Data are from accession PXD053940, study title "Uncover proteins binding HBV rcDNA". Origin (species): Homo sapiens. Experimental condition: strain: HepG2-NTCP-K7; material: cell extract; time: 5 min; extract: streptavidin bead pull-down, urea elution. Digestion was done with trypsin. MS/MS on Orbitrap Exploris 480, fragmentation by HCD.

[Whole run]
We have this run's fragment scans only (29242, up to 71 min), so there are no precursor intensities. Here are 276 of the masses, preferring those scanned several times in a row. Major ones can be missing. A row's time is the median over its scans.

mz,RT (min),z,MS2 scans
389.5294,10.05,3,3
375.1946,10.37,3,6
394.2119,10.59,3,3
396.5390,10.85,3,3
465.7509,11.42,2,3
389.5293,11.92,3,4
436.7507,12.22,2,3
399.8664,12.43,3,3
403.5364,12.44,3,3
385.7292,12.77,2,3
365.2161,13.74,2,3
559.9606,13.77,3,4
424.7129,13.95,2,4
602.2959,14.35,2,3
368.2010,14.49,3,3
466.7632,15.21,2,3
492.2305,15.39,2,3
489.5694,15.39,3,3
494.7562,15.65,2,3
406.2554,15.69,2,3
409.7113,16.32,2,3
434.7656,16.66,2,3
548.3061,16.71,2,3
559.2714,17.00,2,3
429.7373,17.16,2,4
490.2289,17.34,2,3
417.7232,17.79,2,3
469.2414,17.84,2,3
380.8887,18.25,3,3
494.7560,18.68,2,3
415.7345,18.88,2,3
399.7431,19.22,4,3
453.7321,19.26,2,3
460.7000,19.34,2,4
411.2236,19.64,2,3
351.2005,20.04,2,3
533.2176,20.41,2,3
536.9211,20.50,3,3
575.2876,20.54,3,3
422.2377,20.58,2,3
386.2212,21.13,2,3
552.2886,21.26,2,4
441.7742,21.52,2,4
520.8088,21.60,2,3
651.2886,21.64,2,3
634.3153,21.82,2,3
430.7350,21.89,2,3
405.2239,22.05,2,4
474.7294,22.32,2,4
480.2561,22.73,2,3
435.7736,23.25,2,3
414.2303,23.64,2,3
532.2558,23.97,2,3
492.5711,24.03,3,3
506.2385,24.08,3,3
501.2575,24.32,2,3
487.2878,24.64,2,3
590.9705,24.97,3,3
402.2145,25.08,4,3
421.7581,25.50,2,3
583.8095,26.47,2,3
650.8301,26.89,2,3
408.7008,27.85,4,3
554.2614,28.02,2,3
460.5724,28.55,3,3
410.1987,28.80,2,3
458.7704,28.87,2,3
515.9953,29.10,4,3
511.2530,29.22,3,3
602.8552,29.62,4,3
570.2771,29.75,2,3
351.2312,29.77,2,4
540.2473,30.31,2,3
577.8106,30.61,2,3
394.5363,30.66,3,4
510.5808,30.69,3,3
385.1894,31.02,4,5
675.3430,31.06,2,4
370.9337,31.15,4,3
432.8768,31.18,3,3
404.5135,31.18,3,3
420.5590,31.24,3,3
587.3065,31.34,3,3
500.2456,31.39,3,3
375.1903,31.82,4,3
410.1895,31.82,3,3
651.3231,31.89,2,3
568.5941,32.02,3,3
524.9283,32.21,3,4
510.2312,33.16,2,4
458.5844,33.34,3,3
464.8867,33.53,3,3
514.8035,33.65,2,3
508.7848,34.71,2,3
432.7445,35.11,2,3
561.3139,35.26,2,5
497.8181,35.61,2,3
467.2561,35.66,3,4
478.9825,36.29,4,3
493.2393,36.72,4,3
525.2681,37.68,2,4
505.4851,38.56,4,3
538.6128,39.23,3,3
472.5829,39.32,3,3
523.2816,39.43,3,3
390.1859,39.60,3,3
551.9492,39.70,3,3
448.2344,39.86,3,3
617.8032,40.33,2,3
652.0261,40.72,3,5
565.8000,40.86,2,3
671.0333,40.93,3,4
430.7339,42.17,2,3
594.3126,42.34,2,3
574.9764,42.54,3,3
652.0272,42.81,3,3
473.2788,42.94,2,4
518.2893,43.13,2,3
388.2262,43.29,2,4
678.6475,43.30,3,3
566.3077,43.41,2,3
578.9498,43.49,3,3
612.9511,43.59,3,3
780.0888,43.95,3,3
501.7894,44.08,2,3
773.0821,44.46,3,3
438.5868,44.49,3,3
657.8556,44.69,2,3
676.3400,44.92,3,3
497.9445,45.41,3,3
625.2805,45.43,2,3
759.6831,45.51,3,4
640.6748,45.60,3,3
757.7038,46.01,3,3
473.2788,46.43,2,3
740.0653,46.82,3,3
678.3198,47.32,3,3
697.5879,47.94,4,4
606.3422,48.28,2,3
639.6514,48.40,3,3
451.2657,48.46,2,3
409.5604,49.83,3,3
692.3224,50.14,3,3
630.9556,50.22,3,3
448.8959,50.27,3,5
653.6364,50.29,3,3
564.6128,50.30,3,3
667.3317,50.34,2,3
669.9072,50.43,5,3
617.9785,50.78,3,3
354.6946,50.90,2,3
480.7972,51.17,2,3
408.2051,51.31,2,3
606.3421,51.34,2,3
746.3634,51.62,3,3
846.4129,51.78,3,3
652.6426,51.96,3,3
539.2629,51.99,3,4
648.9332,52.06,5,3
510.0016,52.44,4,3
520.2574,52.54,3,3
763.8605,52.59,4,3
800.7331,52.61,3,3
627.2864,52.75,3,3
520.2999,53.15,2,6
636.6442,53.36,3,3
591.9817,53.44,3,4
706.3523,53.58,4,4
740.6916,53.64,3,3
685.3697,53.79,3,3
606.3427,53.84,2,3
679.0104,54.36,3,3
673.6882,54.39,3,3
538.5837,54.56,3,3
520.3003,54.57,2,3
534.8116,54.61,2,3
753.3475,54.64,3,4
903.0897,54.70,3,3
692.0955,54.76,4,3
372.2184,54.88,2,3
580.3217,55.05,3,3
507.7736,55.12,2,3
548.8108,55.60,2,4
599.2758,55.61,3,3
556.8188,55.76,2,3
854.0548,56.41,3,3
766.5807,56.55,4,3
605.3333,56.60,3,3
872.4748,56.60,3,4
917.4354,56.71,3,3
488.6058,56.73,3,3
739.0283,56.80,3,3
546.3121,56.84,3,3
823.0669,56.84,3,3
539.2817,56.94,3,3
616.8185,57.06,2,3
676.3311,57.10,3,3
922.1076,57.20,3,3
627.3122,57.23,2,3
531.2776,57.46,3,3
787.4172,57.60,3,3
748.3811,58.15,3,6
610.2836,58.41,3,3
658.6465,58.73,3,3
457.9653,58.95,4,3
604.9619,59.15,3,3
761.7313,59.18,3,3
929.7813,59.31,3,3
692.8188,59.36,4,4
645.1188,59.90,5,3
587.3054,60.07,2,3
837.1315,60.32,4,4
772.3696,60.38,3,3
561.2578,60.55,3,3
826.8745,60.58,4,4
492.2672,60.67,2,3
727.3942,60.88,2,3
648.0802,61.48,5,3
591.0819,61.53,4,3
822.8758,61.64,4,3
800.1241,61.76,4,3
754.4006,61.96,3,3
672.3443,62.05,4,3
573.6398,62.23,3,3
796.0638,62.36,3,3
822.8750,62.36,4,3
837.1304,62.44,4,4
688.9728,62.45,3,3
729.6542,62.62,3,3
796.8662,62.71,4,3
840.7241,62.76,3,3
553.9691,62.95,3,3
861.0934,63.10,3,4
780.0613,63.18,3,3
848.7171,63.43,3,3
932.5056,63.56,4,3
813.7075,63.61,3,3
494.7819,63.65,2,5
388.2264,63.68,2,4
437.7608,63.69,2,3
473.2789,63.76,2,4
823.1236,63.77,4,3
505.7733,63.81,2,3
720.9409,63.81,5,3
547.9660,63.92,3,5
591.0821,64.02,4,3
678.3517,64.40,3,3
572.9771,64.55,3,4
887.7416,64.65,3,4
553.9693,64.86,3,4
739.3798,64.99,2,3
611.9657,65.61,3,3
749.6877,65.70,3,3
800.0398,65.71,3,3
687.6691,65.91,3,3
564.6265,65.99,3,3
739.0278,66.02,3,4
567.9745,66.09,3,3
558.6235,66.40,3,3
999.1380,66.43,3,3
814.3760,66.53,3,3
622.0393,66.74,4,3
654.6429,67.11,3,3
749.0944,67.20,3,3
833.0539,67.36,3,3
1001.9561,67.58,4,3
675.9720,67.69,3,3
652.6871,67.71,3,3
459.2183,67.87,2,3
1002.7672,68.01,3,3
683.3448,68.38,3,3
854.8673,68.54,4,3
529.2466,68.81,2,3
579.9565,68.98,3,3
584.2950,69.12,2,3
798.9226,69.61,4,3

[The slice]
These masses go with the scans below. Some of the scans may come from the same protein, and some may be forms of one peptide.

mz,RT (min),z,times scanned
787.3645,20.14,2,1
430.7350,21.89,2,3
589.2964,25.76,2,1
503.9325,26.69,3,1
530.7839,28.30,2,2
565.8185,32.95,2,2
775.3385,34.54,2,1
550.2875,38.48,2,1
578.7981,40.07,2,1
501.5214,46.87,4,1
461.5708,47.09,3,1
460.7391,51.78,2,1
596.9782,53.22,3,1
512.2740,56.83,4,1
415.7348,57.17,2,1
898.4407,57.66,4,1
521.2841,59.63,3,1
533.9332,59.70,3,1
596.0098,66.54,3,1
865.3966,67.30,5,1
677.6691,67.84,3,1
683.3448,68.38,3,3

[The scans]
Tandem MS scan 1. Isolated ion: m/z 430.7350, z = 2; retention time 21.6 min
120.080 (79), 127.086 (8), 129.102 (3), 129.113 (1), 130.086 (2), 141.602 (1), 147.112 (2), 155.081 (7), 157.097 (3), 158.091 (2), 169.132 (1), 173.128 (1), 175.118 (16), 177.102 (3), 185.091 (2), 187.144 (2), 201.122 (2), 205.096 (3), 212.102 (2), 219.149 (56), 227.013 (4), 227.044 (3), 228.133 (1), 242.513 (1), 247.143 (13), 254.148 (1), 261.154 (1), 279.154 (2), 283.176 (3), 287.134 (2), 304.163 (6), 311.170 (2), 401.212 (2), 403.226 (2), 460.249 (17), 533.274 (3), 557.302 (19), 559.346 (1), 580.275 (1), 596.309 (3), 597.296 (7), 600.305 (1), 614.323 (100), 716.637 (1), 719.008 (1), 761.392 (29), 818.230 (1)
Interpreted peaks: 175.118 y1, 403.226 y3, 460.249 y4, 279.154 y5++, 614.323 y6, 761.392 y7, 247.143 b2, 304.163 b3, 401.212 b4, 557.302 b6, 158.091 y1-NH3, 287.134 y2-NH3, 596.309 y6-H2O, 597.296 y6-NH3, 219.149 a2, 127.086 int. GP-CO, 129.102 int. GV-CO, 155.081 int. GP, 157.097 int. GV, 177.102 int. FG-CO, 205.096 int. FG, 212.102 int. GPG, 254.148 int. PGV, 311.170 int. GPGV, 120.080 immonium F, 129.113 immonium R
Sequences that fit:
* VFGPGVER | 99%

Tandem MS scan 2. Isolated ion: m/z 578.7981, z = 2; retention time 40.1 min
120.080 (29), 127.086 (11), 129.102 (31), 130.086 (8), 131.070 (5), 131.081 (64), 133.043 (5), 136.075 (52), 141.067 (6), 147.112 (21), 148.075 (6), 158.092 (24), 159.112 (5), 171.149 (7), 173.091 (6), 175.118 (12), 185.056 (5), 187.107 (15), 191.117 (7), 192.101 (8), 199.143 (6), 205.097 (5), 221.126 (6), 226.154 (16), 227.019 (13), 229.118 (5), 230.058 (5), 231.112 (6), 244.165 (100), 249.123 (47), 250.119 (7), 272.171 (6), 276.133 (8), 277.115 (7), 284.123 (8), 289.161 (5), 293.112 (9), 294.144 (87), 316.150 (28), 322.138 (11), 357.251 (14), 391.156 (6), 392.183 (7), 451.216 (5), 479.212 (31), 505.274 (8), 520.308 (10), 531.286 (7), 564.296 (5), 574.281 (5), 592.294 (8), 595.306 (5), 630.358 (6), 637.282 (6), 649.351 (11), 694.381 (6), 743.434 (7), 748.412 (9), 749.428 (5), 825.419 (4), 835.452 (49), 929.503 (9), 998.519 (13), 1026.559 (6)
Interpreted peaks: 147.112 y1, 244.165 y2, 357.251 y3, 520.308 y4, 649.351 y5, 748.412 y6, 835.452 y7, 998.519 y8, 322.138 b2, 637.282 b5, 129.102 y1-H2O, 130.086 y1-NH3, 226.154 y2-H2O, 391.156 b3-H2O, 131.081 a1, 294.144 a2, 159.112 int. SV-CO, 187.107 int. SV, 229.118 int. VE, 293.112 int. EY, 316.150 int. SVE, 392.183 int. VEY, 479.212 int. YSVE, 136.075 immonium Y
Sequences that fit:
* [+57.0215]-TYSVEYLPK | 80%
* anything else | 20%

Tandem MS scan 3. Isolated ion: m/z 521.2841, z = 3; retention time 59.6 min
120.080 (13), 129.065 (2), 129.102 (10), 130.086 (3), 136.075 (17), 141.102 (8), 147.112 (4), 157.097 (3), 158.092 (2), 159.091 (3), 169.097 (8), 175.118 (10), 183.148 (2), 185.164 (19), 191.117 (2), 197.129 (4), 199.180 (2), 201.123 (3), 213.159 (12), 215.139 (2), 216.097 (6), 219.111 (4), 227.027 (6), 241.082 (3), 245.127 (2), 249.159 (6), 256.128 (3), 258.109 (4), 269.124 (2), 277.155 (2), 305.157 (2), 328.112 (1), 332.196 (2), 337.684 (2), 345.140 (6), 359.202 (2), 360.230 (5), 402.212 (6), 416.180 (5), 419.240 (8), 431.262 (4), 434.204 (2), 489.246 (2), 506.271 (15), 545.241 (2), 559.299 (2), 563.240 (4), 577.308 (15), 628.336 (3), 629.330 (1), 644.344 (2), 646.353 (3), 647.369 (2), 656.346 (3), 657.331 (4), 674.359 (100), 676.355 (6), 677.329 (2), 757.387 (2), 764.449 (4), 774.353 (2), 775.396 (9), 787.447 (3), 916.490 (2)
Interpreted peaks: 175.118 y1, 419.240 y3, 506.271 y4, 577.308 y5, 674.359 y6, 337.684 y6++, 787.447 y7, 916.490 y8, 213.159 b2, 360.230 b3, 431.262 b4, 646.353 b6, 775.396 b7, 158.092 y1-NH3, 305.157 y2-NH3, 402.212 y3-NH3, 489.246 y4-NH3, 245.127 y4-NH3++, 559.299 y5-H2O, 656.346 y6-H2O, 657.331 y6-NH3, 628.336 b6-H2O, 629.330 b6-NH3, 757.387 b7-H2O, 185.164 a2, 141.102 int. PA-CO, 169.097 int. PA, 191.117 int. FA-CO, 216.097 int. SQ, 219.111 int. FA, 256.128 int. PAS, 258.109 int. QE, 332.196 int. LFA, 345.140 int. SQE, 416.180 int. ASQE, 434.204 int. FASQ, 120.080 immonium F
Sequences that fit:
* VLFASQEIPASPFR | 99%

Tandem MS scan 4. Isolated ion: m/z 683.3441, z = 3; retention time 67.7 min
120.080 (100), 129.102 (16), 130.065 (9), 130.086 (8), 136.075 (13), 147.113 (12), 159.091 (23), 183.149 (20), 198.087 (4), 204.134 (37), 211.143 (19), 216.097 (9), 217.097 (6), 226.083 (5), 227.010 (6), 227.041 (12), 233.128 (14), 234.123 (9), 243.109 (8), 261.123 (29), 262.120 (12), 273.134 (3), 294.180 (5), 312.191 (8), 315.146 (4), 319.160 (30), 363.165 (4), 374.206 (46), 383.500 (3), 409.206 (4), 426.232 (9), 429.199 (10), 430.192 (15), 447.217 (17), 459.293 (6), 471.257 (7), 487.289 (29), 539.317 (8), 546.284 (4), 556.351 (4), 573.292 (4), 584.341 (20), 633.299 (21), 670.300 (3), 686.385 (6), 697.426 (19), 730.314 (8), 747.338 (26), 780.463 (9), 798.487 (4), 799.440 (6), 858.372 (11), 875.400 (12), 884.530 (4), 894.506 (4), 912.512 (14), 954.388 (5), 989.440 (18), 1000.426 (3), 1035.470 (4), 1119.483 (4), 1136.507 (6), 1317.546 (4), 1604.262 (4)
Interpreted peaks: 147.113 y1, 204.134 y2, 319.160 y3, 447.217 y4, 633.299 y5, 747.338 y6, 875.400 y7, 989.440 y8, 1136.507 y9, 211.143 b2, 374.206 b3, 487.289 b4, 584.341 b5, 697.426 b6, 912.512 b8, 129.102 y1-H2O, 130.086 y1-NH3, 430.192 y4-NH3, 730.314 y6-NH3, 858.372 y7-NH3, 429.199 y7-H2O++, 1119.483 y9-NH3, 780.463 b7-H2O, 894.506 b8-H2O, 183.149 a2, 459.293 a4, 556.351 a5, 198.087 int. TN-H2O, 216.097 int. TN, 233.128 int. PY-CO, 243.109 int. NQ, 261.123 int. PY, 294.180 int. PIT-H2O, 312.191 int. PIT, 315.146 int. WQ, 363.165 int. TNF, 426.232 int. PITN, 471.257 int. PYLP, 120.080 immonium F, 136.075 immonium Y, 159.091 immonium W
Sequences that fit:
* IPYLPITNFNQNWQDGK | 98%

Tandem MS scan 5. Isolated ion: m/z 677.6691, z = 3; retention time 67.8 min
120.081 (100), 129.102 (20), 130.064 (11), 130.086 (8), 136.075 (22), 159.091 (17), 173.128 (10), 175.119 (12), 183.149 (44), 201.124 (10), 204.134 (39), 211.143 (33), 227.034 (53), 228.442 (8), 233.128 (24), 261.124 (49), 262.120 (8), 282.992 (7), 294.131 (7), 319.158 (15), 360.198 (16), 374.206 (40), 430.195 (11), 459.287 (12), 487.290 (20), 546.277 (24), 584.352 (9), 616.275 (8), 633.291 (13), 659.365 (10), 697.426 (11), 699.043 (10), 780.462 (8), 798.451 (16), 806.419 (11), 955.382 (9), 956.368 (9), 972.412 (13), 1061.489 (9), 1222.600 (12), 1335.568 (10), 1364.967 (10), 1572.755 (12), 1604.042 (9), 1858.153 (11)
Interpreted peaks: 204.134 y2, 319.158 y3, 633.291 y5, 972.412 y8, 211.143 b2, 374.206 b3, 487.290 b4, 697.426 b6, 129.102 y1-H2O, 130.086 y1-NH3, 430.195 y4-NH3, 616.275 y5-NH3, 955.382 y8-NH3, 780.462 b7-H2O, 183.149 a2, 233.128 int. PY-CO, 261.124 int. PY, 262.120 int. NF, 120.081 immonium F, 136.075 immonium Y, 159.091 immonium W
Sequences that fit:
* IPYLPITNFN[-17.0265]QNWQDGK | 25%
* IPYLPITNFNQN[-17.0265]WQDGK | 25%
* IPYLPITNFNQ[-17.0265]NWQDGK | 15%
* IPYLPITNFNQNWQ[-17.0265]DGK | 5%
* anything else | 30%
Too few site-determining ions to place the modification firmly.

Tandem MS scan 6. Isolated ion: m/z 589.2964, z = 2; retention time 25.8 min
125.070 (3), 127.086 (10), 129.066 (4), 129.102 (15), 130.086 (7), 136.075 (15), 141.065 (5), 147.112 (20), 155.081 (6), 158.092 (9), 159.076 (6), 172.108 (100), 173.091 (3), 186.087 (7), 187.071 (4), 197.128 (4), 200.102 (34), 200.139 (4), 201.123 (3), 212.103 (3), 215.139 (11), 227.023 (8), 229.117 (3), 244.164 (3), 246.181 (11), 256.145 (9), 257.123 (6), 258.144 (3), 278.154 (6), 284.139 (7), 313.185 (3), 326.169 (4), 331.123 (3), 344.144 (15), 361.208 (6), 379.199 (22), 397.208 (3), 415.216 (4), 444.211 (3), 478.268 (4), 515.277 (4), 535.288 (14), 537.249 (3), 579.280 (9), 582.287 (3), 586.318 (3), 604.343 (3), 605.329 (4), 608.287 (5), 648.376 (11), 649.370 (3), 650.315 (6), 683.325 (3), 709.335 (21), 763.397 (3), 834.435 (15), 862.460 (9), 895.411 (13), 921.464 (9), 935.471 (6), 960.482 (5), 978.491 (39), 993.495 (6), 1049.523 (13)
Interpreted peaks: 147.112 y1, 278.154 y2, 379.199 y3, 478.268 y4, 535.288 y5, 648.376 y6, 834.435 y8, 921.464 y9, 978.491 y10, 1049.523 y11, 129.066 b1, 200.102 b2, 257.123 b3, 129.102 y1-H2O, 130.086 y1-NH3, 960.482 y10-H2O, 172.108 a2, 159.076 int. GE-CO, 187.071 int. GE, 201.123 int. VT, 258.144 int. GVT, 331.123 int. GSGE
Sequences that fit:
* [+57.0215]-AAGSGELGVTMK | 80%
* anything else | 20%

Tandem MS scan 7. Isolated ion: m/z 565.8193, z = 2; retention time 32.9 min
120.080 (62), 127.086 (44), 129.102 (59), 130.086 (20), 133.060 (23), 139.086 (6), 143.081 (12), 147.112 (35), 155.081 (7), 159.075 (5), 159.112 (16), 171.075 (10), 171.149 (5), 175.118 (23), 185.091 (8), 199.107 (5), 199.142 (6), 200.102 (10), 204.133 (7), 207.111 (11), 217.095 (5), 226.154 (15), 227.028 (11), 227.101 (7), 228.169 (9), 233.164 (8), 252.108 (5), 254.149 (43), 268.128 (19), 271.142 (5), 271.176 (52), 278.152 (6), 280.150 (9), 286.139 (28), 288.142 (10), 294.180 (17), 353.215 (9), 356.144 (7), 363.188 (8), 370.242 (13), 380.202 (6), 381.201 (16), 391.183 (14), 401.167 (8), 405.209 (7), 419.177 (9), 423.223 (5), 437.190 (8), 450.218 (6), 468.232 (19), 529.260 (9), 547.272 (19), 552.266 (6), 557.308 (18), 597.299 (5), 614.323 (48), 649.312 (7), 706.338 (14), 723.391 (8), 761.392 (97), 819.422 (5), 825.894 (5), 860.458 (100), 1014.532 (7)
Against scan 1, this peptide measures about 270.17 Da heavier. Recurring here: scan 1's y1, y6 and y7.
Interpreted peaks: 175.118 y1, 557.308 y5, 614.323 y6, 761.392 y7, 381.201 y7++, 860.458 y8, 271.176 b2, 370.242 b3, 597.299 y6-NH3, 1014.532 y9-NH3, 254.149 b2-NH3, 353.215 b3-NH3, 127.086 int. GP-CO, 155.081 int. GP, 268.128 int. GVE-H2O, 286.139 int. GVE, 120.080 immonium F
Sequences that fit:
* VK[+43.0058]VFGPGVER | 50%
* [+43.0058]-VKVFGPGVER | 35%
Too few site-determining ions to place the modification firmly.

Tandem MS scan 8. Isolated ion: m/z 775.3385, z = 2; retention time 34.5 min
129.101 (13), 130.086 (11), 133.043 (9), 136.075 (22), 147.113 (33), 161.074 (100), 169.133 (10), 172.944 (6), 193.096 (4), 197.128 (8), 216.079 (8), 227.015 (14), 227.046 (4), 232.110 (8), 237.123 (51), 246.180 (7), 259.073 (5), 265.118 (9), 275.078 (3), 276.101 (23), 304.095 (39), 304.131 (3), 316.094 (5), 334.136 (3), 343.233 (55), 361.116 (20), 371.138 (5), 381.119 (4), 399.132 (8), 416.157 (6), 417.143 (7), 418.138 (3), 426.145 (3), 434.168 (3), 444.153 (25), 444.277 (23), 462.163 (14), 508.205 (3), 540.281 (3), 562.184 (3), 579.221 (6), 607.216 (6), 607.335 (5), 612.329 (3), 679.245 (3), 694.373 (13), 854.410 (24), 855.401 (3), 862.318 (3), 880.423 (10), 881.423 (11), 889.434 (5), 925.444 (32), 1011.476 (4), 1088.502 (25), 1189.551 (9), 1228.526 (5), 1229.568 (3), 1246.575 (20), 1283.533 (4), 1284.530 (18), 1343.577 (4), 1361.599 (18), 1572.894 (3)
Interpreted peaks: 147.113 y1, 246.180 y2, 343.233 y3, 444.277 y4, 607.335 y5, 694.373 y6, 854.410 y7, 925.444 y8, 1088.502 y9, 1189.551 y10, 1246.575 y11, 1361.599 y12, 304.095 b2, 361.116 b3, 462.163 b4, 129.101 y1-H2O, 130.086 y1-NH3, 1343.577 y12-H2O, 444.153 b4-H2O, 607.216 b5-H2O, 161.074 a1, 276.101 a2, 434.168 a4, 169.133 int. PV-CO, 197.128 int. PV, 237.123 int. TY-CO, 265.118 int. TY, 133.043 immonium C(cam), 136.075 immonium Y
Sequences that fit:
* [+57.0215]-MDGTYAC[+57.0215]SYTPVK | 85%
* anything else | 15%

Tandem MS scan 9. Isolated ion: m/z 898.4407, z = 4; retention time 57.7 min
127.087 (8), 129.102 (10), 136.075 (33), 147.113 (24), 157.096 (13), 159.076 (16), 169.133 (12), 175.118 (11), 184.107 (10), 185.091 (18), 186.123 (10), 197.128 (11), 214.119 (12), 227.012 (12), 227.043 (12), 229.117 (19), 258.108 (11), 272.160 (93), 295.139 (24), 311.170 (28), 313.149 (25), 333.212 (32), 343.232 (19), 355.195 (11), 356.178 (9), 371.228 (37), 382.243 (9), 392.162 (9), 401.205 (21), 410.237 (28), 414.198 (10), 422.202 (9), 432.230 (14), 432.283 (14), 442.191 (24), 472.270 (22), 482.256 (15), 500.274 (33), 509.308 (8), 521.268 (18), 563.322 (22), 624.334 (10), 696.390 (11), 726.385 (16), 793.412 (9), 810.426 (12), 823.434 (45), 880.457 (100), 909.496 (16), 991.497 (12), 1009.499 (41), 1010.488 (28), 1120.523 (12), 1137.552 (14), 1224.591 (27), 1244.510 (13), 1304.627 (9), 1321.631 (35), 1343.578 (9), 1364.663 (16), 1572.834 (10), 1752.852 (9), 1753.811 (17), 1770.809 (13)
Interpreted peaks: 147.113 y1, 333.212 y3, 432.283 y4, 563.322 y5, 726.385 y6, 823.434 y7, 880.457 y8, 1009.499 y9, 1137.552 y10, 1224.591 y11, 1321.631 y12, 159.076 b2, 272.160 b3, 371.228 b4, 500.274 b5, 696.390 b7, 810.426 b8, 909.496 b9, 129.102 y1-H2O, 991.497 y9-H2O, 1120.523 y10-NH3, 1304.627 y12-NH3, 482.256 b5-H2O, 793.412 b8-NH3, 343.232 a4, 157.096 int. PS-CO, 169.133 int. PV-CO, 185.091 int. PS, 186.123 int. VN-CO, 197.128 int. PV, 214.119 int. VN, 229.117 int. VE, 258.108 int. QE, 295.139 int. PSQ-H2O, 311.170 int. PVN, 313.149 int. PSQ, 392.162 int. PYM, 410.237 int. PVNV, 414.198 int. TPSQ, 442.191 int. PSQE, 509.308 int. PVNVV, 624.334 int. PVNVVD, 136.075 immonium Y
Sequences that fit:
* TGLVEPVNVVDNGDGTHTVTYTPSQEGPYMVSVK | 99%

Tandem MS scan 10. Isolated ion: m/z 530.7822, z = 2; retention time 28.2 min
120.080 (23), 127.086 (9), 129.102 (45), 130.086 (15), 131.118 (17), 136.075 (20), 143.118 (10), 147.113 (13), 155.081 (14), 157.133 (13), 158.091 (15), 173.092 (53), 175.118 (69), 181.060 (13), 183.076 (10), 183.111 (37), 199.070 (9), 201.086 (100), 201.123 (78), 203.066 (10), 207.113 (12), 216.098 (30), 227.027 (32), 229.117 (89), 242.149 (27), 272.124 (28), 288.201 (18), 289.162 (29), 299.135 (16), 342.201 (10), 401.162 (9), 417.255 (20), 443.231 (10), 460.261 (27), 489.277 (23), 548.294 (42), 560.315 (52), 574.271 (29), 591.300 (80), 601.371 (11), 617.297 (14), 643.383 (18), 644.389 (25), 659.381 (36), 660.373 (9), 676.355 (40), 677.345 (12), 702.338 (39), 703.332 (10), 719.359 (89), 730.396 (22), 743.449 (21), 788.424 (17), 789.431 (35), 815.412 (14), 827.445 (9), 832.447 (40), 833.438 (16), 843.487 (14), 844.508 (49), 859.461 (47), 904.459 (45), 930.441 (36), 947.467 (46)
Interpreted peaks: 175.118 y1, 289.162 y2, 460.261 y3, 591.300 y4, 719.359 y5, 832.447 y6, 947.467 y7, 229.117 b2, 342.201 b3, 158.091 y1-NH3, 443.231 y3-NH3, 574.271 y4-NH3, 702.338 y5-NH3, 815.412 y6-NH3, 930.441 y7-NH3, 201.123 a2
Sequences that fit:
* IDIQMK[+43.0058]NR | 90%

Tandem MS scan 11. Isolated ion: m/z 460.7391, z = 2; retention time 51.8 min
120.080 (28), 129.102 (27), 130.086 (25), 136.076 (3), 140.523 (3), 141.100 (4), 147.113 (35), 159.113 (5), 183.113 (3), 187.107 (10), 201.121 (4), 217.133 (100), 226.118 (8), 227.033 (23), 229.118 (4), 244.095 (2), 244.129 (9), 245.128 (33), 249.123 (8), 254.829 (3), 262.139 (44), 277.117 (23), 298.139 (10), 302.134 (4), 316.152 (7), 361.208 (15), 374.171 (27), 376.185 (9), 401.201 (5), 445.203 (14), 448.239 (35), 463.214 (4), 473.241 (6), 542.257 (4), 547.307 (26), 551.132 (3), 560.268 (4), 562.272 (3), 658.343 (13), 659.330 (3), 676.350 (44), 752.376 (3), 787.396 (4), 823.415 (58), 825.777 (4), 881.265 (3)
Interpreted peaks: 147.113 y1, 262.139 y2, 361.208 y3, 448.239 y4, 547.307 y5, 676.350 y6, 823.415 y7, 245.128 b2, 374.171 b3, 473.241 b4, 560.268 b5, 129.102 y1-H2O, 130.086 y1-NH3, 244.129 y2-H2O, 658.343 y6-H2O, 542.257 b5-H2O, 217.133 a2, 159.113 int. VS-CO, 187.107 int. VS, 201.121 int. EV-CO, 229.118 int. EV, 249.123 int. FE-CO, 277.117 int. FE, 298.139 int. EVS-H2O, 302.134 int. SVD, 316.152 int. EVS, 376.185 int. FEV, 401.201 int. VSVD, 120.080 immonium F
Sequences that fit:
* PFEVSVDK | 99%

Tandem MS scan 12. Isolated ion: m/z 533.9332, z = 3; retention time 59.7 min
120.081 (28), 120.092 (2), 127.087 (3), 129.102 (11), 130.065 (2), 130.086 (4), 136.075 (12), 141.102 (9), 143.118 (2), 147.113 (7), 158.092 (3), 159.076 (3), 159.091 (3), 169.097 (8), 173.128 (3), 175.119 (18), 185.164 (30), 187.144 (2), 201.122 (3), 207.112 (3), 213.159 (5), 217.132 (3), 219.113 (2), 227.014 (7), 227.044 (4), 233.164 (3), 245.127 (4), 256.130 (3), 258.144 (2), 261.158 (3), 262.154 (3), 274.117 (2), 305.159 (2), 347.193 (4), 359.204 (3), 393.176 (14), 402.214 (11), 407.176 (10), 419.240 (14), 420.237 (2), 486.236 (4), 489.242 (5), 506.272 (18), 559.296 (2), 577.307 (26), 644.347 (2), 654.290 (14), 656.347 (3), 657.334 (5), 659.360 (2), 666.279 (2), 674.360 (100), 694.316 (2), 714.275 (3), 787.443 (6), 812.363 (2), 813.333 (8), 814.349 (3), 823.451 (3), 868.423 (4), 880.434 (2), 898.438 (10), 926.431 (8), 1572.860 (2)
Against scan 3, the neutral mass is about 37.95 Da heavier. The peaks in common include scan 3's b2, y1, y3, y4, y5, y6 and y7.
Interpreted peaks: 175.119 y1, 419.240 y3, 506.272 y4, 577.307 y5, 674.360 y6, 787.443 y7, 694.316 y12++, 213.159 b2, 926.431 b8, 158.092 y1-NH3, 305.159 y2-NH3, 402.214 y3-NH3, 489.242 y4-NH3, 245.127 y4-NH3++, 559.296 y5-H2O, 656.347 y6-H2O, 657.334 y6-NH3, 185.164 a2, 898.438 a8, 141.102 int. PA-CO, 159.076 int. AS, 169.097 int. PA, 219.113 int. FA, 233.164 int. LF-CO, 256.130 int. PAS, 261.158 int. LF, 120.081 immonium F
Sequences that fit:
* VLFASQEIPASPFR + a calcium ion in place of two protons (+37.947 Da) (site open) | 90%

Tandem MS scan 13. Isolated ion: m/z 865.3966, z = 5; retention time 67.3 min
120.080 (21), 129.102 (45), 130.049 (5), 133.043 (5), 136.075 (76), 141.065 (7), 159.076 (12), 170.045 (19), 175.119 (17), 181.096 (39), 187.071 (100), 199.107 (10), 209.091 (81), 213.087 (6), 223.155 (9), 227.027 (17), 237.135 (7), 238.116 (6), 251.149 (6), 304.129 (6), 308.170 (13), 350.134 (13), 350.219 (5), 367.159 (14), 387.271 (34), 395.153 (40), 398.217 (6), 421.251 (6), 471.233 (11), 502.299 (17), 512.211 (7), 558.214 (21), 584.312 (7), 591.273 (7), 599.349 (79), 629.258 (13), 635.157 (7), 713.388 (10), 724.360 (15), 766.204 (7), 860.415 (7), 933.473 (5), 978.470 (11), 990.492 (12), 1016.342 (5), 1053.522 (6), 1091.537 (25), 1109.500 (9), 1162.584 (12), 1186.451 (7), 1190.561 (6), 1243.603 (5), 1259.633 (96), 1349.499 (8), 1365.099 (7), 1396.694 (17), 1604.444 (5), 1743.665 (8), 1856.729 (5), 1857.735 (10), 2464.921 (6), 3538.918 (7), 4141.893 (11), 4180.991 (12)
Interpreted peaks: 175.119 y1, 387.271 y3, 502.299 y4, 599.349 y5, 713.388 y6, 933.473 y8, 990.492 y9, 1091.537 y10, 1162.584 y11, 1259.633 y12, 1396.694 y13, 209.091 b2-H2O, 395.153 b4-H2O, 558.214 b5-H2O, 629.258 b6-H2O, 978.470 b9-H2O, 1109.500 b10-H2O, 1743.665 b15-H2O, 1856.729 b16-H2O, 199.107 a2, 141.065 int. TG-H2O, 159.076 int. TG, 187.071 int. GE, 213.087 int. PD, 223.155 int. HI-CO, 237.135 int. VH, 251.149 int. HI, 308.170 int. AVH, 350.134 int. GEY, 350.219 int. VHI, 398.217 int. FIH, 421.251 int. AVHI, 471.233 int. YAVH, 120.080 immonium F, 133.043 immonium C(cam), 136.075 immonium Y, 1857.735 b16-H2O 13C
Sequences that fit:
* EPGEYAVHIMC[+57.0215]DDEDIKDSPYMAFIHPATGGYNPDLVR | 90%

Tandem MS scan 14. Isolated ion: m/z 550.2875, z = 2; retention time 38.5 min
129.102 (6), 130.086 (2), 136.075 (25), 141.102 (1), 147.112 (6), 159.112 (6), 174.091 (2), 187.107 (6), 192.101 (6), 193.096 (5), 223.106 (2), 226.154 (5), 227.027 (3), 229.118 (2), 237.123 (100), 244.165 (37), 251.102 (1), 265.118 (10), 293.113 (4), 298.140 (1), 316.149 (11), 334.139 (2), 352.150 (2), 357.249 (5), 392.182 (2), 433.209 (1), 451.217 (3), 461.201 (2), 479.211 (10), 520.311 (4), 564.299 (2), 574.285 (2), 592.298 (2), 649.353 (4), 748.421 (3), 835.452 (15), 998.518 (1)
Interpreted peaks: 147.112 y1, 244.165 y2, 357.249 y3, 520.311 y4, 649.353 y5, 748.421 y6, 835.452 y7, 998.518 y8, 265.118 b2, 352.150 b3, 451.217 b4, 129.102 y1-H2O, 130.086 y1-NH3, 226.154 y2-H2O, 334.139 b3-H2O, 433.209 b4-H2O, 237.123 a2, 159.112 int. SV-CO, 187.107 int. SV, 223.106 int. YS-CO, 229.118 int. VE, 251.102 int. YS, 293.113 int. EY, 298.140 int. SVE-H2O, 316.149 int. SVE, 392.182 int. VEY, 479.211 int. YSVE, 136.075 immonium Y
Sequences that fit:
* TYSVEYLPK | 99%

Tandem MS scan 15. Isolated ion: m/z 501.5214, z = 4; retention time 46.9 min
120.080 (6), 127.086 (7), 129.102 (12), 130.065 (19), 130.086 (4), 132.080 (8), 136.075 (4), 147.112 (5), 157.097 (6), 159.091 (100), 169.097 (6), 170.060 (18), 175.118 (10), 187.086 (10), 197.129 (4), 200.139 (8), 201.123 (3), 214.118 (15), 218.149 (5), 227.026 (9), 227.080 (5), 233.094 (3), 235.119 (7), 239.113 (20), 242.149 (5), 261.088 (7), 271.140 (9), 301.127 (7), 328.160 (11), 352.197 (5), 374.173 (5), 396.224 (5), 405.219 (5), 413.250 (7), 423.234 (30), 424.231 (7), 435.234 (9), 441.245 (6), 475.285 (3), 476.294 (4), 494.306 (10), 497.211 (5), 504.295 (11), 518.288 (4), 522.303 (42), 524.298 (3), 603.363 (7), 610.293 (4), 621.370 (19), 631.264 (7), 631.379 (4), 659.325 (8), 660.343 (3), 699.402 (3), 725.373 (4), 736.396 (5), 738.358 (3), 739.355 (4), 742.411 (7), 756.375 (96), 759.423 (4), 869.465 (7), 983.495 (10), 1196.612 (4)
Interpreted peaks: 175.118 y1, 435.234 y3, 659.325 y5, 756.375 y6, 869.465 y7, 983.495 y8, 1196.612 y11, 239.113 b2, 352.197 b3, 423.234 b4, 522.303 b5, 621.370 b6, 739.355 y6-NH3, 405.219 b4-H2O, 504.295 b5-H2O, 603.363 b6-H2O, 494.306 a5, 129.102 int. GV-CO, 157.097 int. GV, 214.118 int. VN, 235.119 int. PH, 271.140 int. GVN, 301.127 int. WGG, 328.160 int. GGVN, 136.075 immonium Y, 159.091 immonium W
Sequences that fit:
* HTIAVVWGGVNIPHSPYR | 99%

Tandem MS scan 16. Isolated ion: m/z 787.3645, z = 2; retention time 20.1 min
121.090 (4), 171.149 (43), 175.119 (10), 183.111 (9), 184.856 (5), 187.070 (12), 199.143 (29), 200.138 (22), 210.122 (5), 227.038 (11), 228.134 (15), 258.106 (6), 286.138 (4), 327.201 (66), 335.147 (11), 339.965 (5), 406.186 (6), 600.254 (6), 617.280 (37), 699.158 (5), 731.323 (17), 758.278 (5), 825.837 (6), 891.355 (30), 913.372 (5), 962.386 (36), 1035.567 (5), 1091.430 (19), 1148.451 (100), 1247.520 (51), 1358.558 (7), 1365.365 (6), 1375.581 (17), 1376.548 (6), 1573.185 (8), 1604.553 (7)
Interpreted peaks: 175.119 y1, 335.147 y2, 406.186 y3, 617.280 y5, 731.323 y6, 891.355 y7, 962.386 y8, 1091.430 y9, 1148.451 y10, 1247.520 y11, 1375.581 y12, 199.143 b2, 327.201 b3, 600.254 y5-NH3, 1358.558 y12-NH3, 171.149 a2, 187.070 int. GE, 200.138 int. VQ-CO, 228.134 int. VQ, 258.106 int. GEA, 286.138 int. VGE
Sequences that fit:
* VVQVGEAC[+57.0215]NPNAC[+57.0215]R | 99%

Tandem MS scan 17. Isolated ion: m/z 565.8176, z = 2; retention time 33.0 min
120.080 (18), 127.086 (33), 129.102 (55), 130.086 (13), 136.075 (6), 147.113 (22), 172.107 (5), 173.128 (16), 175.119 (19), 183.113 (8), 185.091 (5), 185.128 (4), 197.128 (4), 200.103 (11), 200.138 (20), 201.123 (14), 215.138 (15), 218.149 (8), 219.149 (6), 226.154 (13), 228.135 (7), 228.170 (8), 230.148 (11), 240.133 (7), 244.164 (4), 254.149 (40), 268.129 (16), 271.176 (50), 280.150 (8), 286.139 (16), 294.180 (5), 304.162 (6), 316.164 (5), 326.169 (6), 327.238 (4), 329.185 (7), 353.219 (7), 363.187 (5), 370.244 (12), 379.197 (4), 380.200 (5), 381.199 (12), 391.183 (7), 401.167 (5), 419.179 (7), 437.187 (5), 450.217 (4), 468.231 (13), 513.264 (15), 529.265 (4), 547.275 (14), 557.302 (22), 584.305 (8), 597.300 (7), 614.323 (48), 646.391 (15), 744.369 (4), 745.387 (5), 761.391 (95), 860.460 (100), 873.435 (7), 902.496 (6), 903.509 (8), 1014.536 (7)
Compared with scan 1, this peptide measures about 270.17 Da heavier. Shared peaks include scan 1's y1, y6 and y7.
Interpreted peaks: 175.119 y1, 304.162 y2, 557.302 y5, 614.323 y6, 761.391 y7, 381.199 y7++, 860.460 y8, 271.176 b2, 370.244 b3, 597.300 y6-NH3, 744.369 y7-NH3, 1014.536 y9-NH3, 254.149 b2-NH3, 353.219 b3-NH3, 268.129 int. GVE-H2O, 286.139 int. GVE, 120.080 immonium F
Sequences that fit:
* VK[+43.0058]VFGPGVER | 50%
* [+43.0058]-VKVFGPGVER | 35%
Too few site-determining ions to place the modification firmly.

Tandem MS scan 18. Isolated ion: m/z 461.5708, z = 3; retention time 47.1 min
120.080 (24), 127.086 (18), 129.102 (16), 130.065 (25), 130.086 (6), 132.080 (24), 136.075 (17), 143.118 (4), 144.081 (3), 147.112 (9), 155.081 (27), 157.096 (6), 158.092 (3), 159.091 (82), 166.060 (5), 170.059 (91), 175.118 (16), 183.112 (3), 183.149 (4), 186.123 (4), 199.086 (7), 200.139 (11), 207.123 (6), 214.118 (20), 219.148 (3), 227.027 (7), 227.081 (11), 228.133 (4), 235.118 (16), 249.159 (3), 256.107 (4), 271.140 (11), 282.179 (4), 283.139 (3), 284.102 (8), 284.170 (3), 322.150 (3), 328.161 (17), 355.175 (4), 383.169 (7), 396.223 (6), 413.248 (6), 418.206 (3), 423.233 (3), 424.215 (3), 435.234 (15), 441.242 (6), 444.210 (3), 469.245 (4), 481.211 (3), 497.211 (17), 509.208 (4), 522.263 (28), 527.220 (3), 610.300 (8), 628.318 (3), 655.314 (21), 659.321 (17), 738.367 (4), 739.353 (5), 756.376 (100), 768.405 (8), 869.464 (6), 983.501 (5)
Compared with scan 15, this peptide measures about 620.37 Da lighter. The peaks in common include that scan's y1, y3, y5, y6, y7 and y8.
Interpreted peaks: 175.118 y1, 435.234 y3, 522.263 y4, 659.321 y5, 756.376 y6, 869.464 y7, 983.501 y8, 158.092 y1-NH3, 418.206 y3-NH3, 738.367 y6-H2O, 739.353 y6-NH3, 497.211 b5-NH3, 610.300 b6-NH3, 214.118 int. GGV, 271.140 int. GVN, 322.150 int. PHS, 328.161 int. GGVN, 136.075 immonium Y, 159.091 immonium W
Sequences that fit:
* WGGVNIPHSPYR | 99%

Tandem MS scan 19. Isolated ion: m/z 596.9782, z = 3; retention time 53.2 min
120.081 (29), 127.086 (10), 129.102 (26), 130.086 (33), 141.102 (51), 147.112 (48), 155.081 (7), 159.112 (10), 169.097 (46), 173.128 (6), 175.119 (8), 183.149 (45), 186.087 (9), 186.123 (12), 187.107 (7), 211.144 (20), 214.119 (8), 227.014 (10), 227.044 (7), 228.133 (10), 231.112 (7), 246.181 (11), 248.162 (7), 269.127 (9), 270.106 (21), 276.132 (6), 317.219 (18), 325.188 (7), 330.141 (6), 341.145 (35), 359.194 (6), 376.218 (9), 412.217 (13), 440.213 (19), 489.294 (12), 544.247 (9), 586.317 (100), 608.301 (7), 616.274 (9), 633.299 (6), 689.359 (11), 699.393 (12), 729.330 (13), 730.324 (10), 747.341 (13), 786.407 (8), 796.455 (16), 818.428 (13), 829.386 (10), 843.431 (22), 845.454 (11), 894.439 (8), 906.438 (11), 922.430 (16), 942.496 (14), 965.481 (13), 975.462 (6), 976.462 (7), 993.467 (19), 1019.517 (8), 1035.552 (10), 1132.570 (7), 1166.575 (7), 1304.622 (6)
Interpreted peaks: -
Sequences that fit: no peptide assigned

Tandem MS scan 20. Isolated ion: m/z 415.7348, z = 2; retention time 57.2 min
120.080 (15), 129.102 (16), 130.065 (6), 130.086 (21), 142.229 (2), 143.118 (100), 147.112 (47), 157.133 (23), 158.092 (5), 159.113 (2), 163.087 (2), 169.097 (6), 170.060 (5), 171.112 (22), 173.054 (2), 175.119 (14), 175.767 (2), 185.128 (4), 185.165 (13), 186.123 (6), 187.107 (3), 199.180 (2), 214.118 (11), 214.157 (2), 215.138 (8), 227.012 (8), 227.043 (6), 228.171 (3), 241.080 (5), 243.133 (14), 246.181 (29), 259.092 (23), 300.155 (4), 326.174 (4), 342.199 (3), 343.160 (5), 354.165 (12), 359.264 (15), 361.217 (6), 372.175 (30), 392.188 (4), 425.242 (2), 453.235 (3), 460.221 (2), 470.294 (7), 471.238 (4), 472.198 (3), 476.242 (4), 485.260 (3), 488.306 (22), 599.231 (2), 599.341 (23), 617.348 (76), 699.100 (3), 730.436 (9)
Interpreted peaks: 147.112 y1, 246.181 y2, 359.264 y3, 488.306 y4, 617.348 y5, 730.436 y6, 214.118 b2, 343.160 b3, 472.198 b4, 129.102 y1-H2O, 130.086 y1-NH3, 228.171 y2-H2O, 470.294 y4-H2O, 599.341 y5-H2O, 186.123 a2, 215.138 int. LE-CO, 241.080 int. EE-H2O, 243.133 int. LE, 259.092 int. EE, 342.199 int. ELV, 354.165 int. LEE-H2O, 372.175 int. LEE, 485.260 int. LEEL
Sequences that fit:
* [+43.0058]-GLEELVK | 85%
* anything else | 15%

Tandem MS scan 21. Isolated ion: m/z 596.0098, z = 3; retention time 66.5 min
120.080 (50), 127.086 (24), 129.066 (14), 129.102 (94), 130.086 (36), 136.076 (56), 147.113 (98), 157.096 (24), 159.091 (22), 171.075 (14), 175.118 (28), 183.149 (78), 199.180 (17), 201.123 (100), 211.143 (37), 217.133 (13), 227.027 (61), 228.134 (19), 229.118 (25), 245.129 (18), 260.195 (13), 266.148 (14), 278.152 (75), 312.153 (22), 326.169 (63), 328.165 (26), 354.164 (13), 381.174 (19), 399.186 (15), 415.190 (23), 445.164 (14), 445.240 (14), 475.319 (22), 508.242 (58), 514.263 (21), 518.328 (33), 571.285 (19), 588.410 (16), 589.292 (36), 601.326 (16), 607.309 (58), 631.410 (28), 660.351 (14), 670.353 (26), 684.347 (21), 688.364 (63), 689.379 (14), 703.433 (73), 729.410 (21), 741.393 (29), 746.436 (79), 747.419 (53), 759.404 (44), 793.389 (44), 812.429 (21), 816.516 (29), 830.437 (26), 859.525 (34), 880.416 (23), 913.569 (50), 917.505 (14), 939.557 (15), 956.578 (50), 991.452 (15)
Interpreted peaks: 147.113 y1, 260.195 y2, 518.328 y4, 631.410 y5, 746.436 y6, 859.525 y7, 956.578 y8, 589.292 b6, 688.364 b7, 759.404 b8, 830.437 b9, 129.102 y1-H2O, 130.086 y1-NH3, 729.410 y6-NH3, 939.557 y8-NH3, 415.190 b4-H2O, 514.263 b5-H2O, 571.285 b6-H2O, 670.353 b7-H2O, 741.393 b8-H2O, 812.429 b9-H2O, 157.096 a2, 228.134 int. GVA, 326.169 int. PLD, 445.240 int. PFTV, 120.080 immonium F
Sequences that fit:
* SPFTVGVAAPLDLSK[+43.0058]IK | 90%

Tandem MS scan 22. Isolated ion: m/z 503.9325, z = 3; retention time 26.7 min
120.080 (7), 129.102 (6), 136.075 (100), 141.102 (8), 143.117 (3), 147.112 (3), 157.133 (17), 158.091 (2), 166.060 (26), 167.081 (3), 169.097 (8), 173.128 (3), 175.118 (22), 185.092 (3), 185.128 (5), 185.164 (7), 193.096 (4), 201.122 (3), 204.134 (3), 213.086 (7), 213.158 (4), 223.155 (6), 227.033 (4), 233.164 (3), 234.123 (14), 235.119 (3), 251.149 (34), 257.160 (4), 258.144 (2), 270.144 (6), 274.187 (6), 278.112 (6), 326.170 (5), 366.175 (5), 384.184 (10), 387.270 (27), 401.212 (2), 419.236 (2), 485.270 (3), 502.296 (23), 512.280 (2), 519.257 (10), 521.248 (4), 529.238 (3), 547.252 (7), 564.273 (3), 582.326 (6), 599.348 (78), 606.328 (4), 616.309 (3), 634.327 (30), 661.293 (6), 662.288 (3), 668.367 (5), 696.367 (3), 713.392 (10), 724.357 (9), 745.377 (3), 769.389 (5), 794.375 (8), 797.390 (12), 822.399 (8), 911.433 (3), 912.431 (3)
Compared with scan 13, the neutral mass is about 2813.17 Da lighter. Shared peaks include that scan's y1, y3, y4, y5 and y6.
Interpreted peaks: 175.118 y1, 274.187 y2, 387.270 y3, 502.296 y4, 599.348 y5, 713.392 y6, 251.149 b2, 419.236 b4, 634.327 b7, 797.390 b8, 911.433 b9, 158.091 y1-NH3, 257.160 y2-NH3, 485.270 y4-NH3, 582.326 y5-NH3, 696.367 y6-NH3, 223.155 a2, 141.102 int. PA-CO, 169.097 int. PA, 185.092 int. PD-CO, 185.164 int. LV-CO, 213.086 int. PD, 213.158 int. LV, 235.119 int. HP, 270.144 int. PAT, 278.112 int. YN, 326.170 int. PDL, 384.184 int. PATGG, 547.252 int. PATGGY, 136.075 immonium Y, 912.431 b9 13C
Sequences that fit:
* IHPATGGYNPDLVR | 99%

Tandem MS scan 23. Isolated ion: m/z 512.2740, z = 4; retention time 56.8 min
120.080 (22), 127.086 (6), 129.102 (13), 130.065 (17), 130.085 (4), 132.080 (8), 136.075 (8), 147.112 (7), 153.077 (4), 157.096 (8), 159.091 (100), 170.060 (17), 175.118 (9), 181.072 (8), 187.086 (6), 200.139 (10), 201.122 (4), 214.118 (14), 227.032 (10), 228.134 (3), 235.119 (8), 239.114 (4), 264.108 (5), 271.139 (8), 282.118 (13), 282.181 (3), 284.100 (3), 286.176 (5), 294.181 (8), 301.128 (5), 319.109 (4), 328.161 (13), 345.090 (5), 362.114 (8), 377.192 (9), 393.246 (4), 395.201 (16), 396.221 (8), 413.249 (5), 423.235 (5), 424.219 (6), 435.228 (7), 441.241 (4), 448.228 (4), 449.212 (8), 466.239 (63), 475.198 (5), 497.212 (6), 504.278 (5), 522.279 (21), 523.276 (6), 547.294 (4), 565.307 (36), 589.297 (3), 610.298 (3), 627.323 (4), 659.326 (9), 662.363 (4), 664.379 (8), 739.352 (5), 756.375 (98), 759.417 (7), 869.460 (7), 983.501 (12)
Against scan 15, the neutral mass is about 43.01 Da heavier. Recurring here: scan 15's y1, y3, y5, y6, y7 and y8. Shifted by that mass: that scan's b2 to 282.118, b3 to 395.201, b4 to 466.239, b5 to 565.307, b6 to 664.379.
Interpreted peaks: 175.118 y1, 435.228 y3, 659.326 y5, 756.375 y6, 869.460 y7, 983.501 y8, 181.072 b1, 282.118 b2, 395.201 b3, 466.239 b4, 565.307 b5, 664.379 b6, 739.352 y6-NH3, 264.108 b2-H2O, 377.192 b3-H2O, 448.228 b4-H2O, 547.294 b5-H2O, 523.276 b10-H2O++, 153.077 a1, 129.102 int. GV-CO, 157.096 int. GV, 200.139 int. NI-CO, 214.118 int. VN, 228.134 int. NI, 235.119 int. PH, 271.139 int. GVN, 286.176 int. TIA, 301.128 int. WGG, 328.161 int. GGVN, 136.075 immonium Y, 159.091 immonium W
Sequences that fit:
* [+43.0058]-HTIAVVWGGVNIPHSPYR | 85%
* anything else | 15%

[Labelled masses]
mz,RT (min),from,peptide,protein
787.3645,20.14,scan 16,VVQVGEAC[+57.0215]NPNAC[+57.0215]R,FLNB
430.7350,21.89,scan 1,VFGPGVER,FLNB
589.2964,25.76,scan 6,[+57.0215]-AAGSGELGVTMK (uncertain),"FLNB, if the peptide is right"
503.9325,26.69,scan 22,IHPATGGYNPDLVR,FLNB
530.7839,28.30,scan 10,IDIQMK[+43.0058]NR,FLNB
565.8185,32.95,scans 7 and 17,VK[+43.0058]VFGPGVER (site uncertain),FLNB
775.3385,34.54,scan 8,[+57.0215]-MDGTYAC[+57.0215]SYTPVK,FLNB
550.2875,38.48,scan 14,TYSVEYLPK,FLNB
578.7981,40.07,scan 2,[+57.0215]-TYSVEYLPK (uncertain),"FLNB, if the peptide is right"
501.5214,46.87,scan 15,HTIAVVWGGVNIPHSPYR,FLNB
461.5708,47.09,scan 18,WGGVNIPHSPYR,FLNB
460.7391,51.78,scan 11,PFEVSVDK,FLNB
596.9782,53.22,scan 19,not assigned,-
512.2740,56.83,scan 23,[+43.0058]-HTIAVVWGGVNIPHSPYR,FLNB
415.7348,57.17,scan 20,[+43.0058]-GLEELVK,FLNB
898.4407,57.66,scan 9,TGLVEPVNVVDNGDGTHTVTYTPSQEGPYMVSVK,a variant or close relative of FLNB
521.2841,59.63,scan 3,VLFASQEIPASPFR,FLNB
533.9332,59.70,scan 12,"VLFASQEIPASPFR plus a calcium ion in place of two protons (+37.947 Da), site not determined",FLNB
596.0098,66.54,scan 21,SPFTVGVAAPLDLSK[+43.0058]IK,FLNB
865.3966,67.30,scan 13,EPGEYAVHIMC[+57.0215]DDEDIKDSPYMAFIHPATGGYNPDLVR,FLNB
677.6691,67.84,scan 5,IPYLPITNFN[-17.0265]QNWQDGK (only a guess),"FLNB, if the peptide is right"
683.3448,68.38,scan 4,IPYLPITNFNQNWQDGK,FLNB

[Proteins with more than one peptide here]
- Scans 1, 3, 4, 7, 8, 9, 10, 11, 12, 13, 14, 15, 16, 17, 18, 20, 21, 22 and 23: 16 peptides of Filamin-B (FLNB, O75369) or of its close relatives. Scans 2, 5 and 6 may belong here too.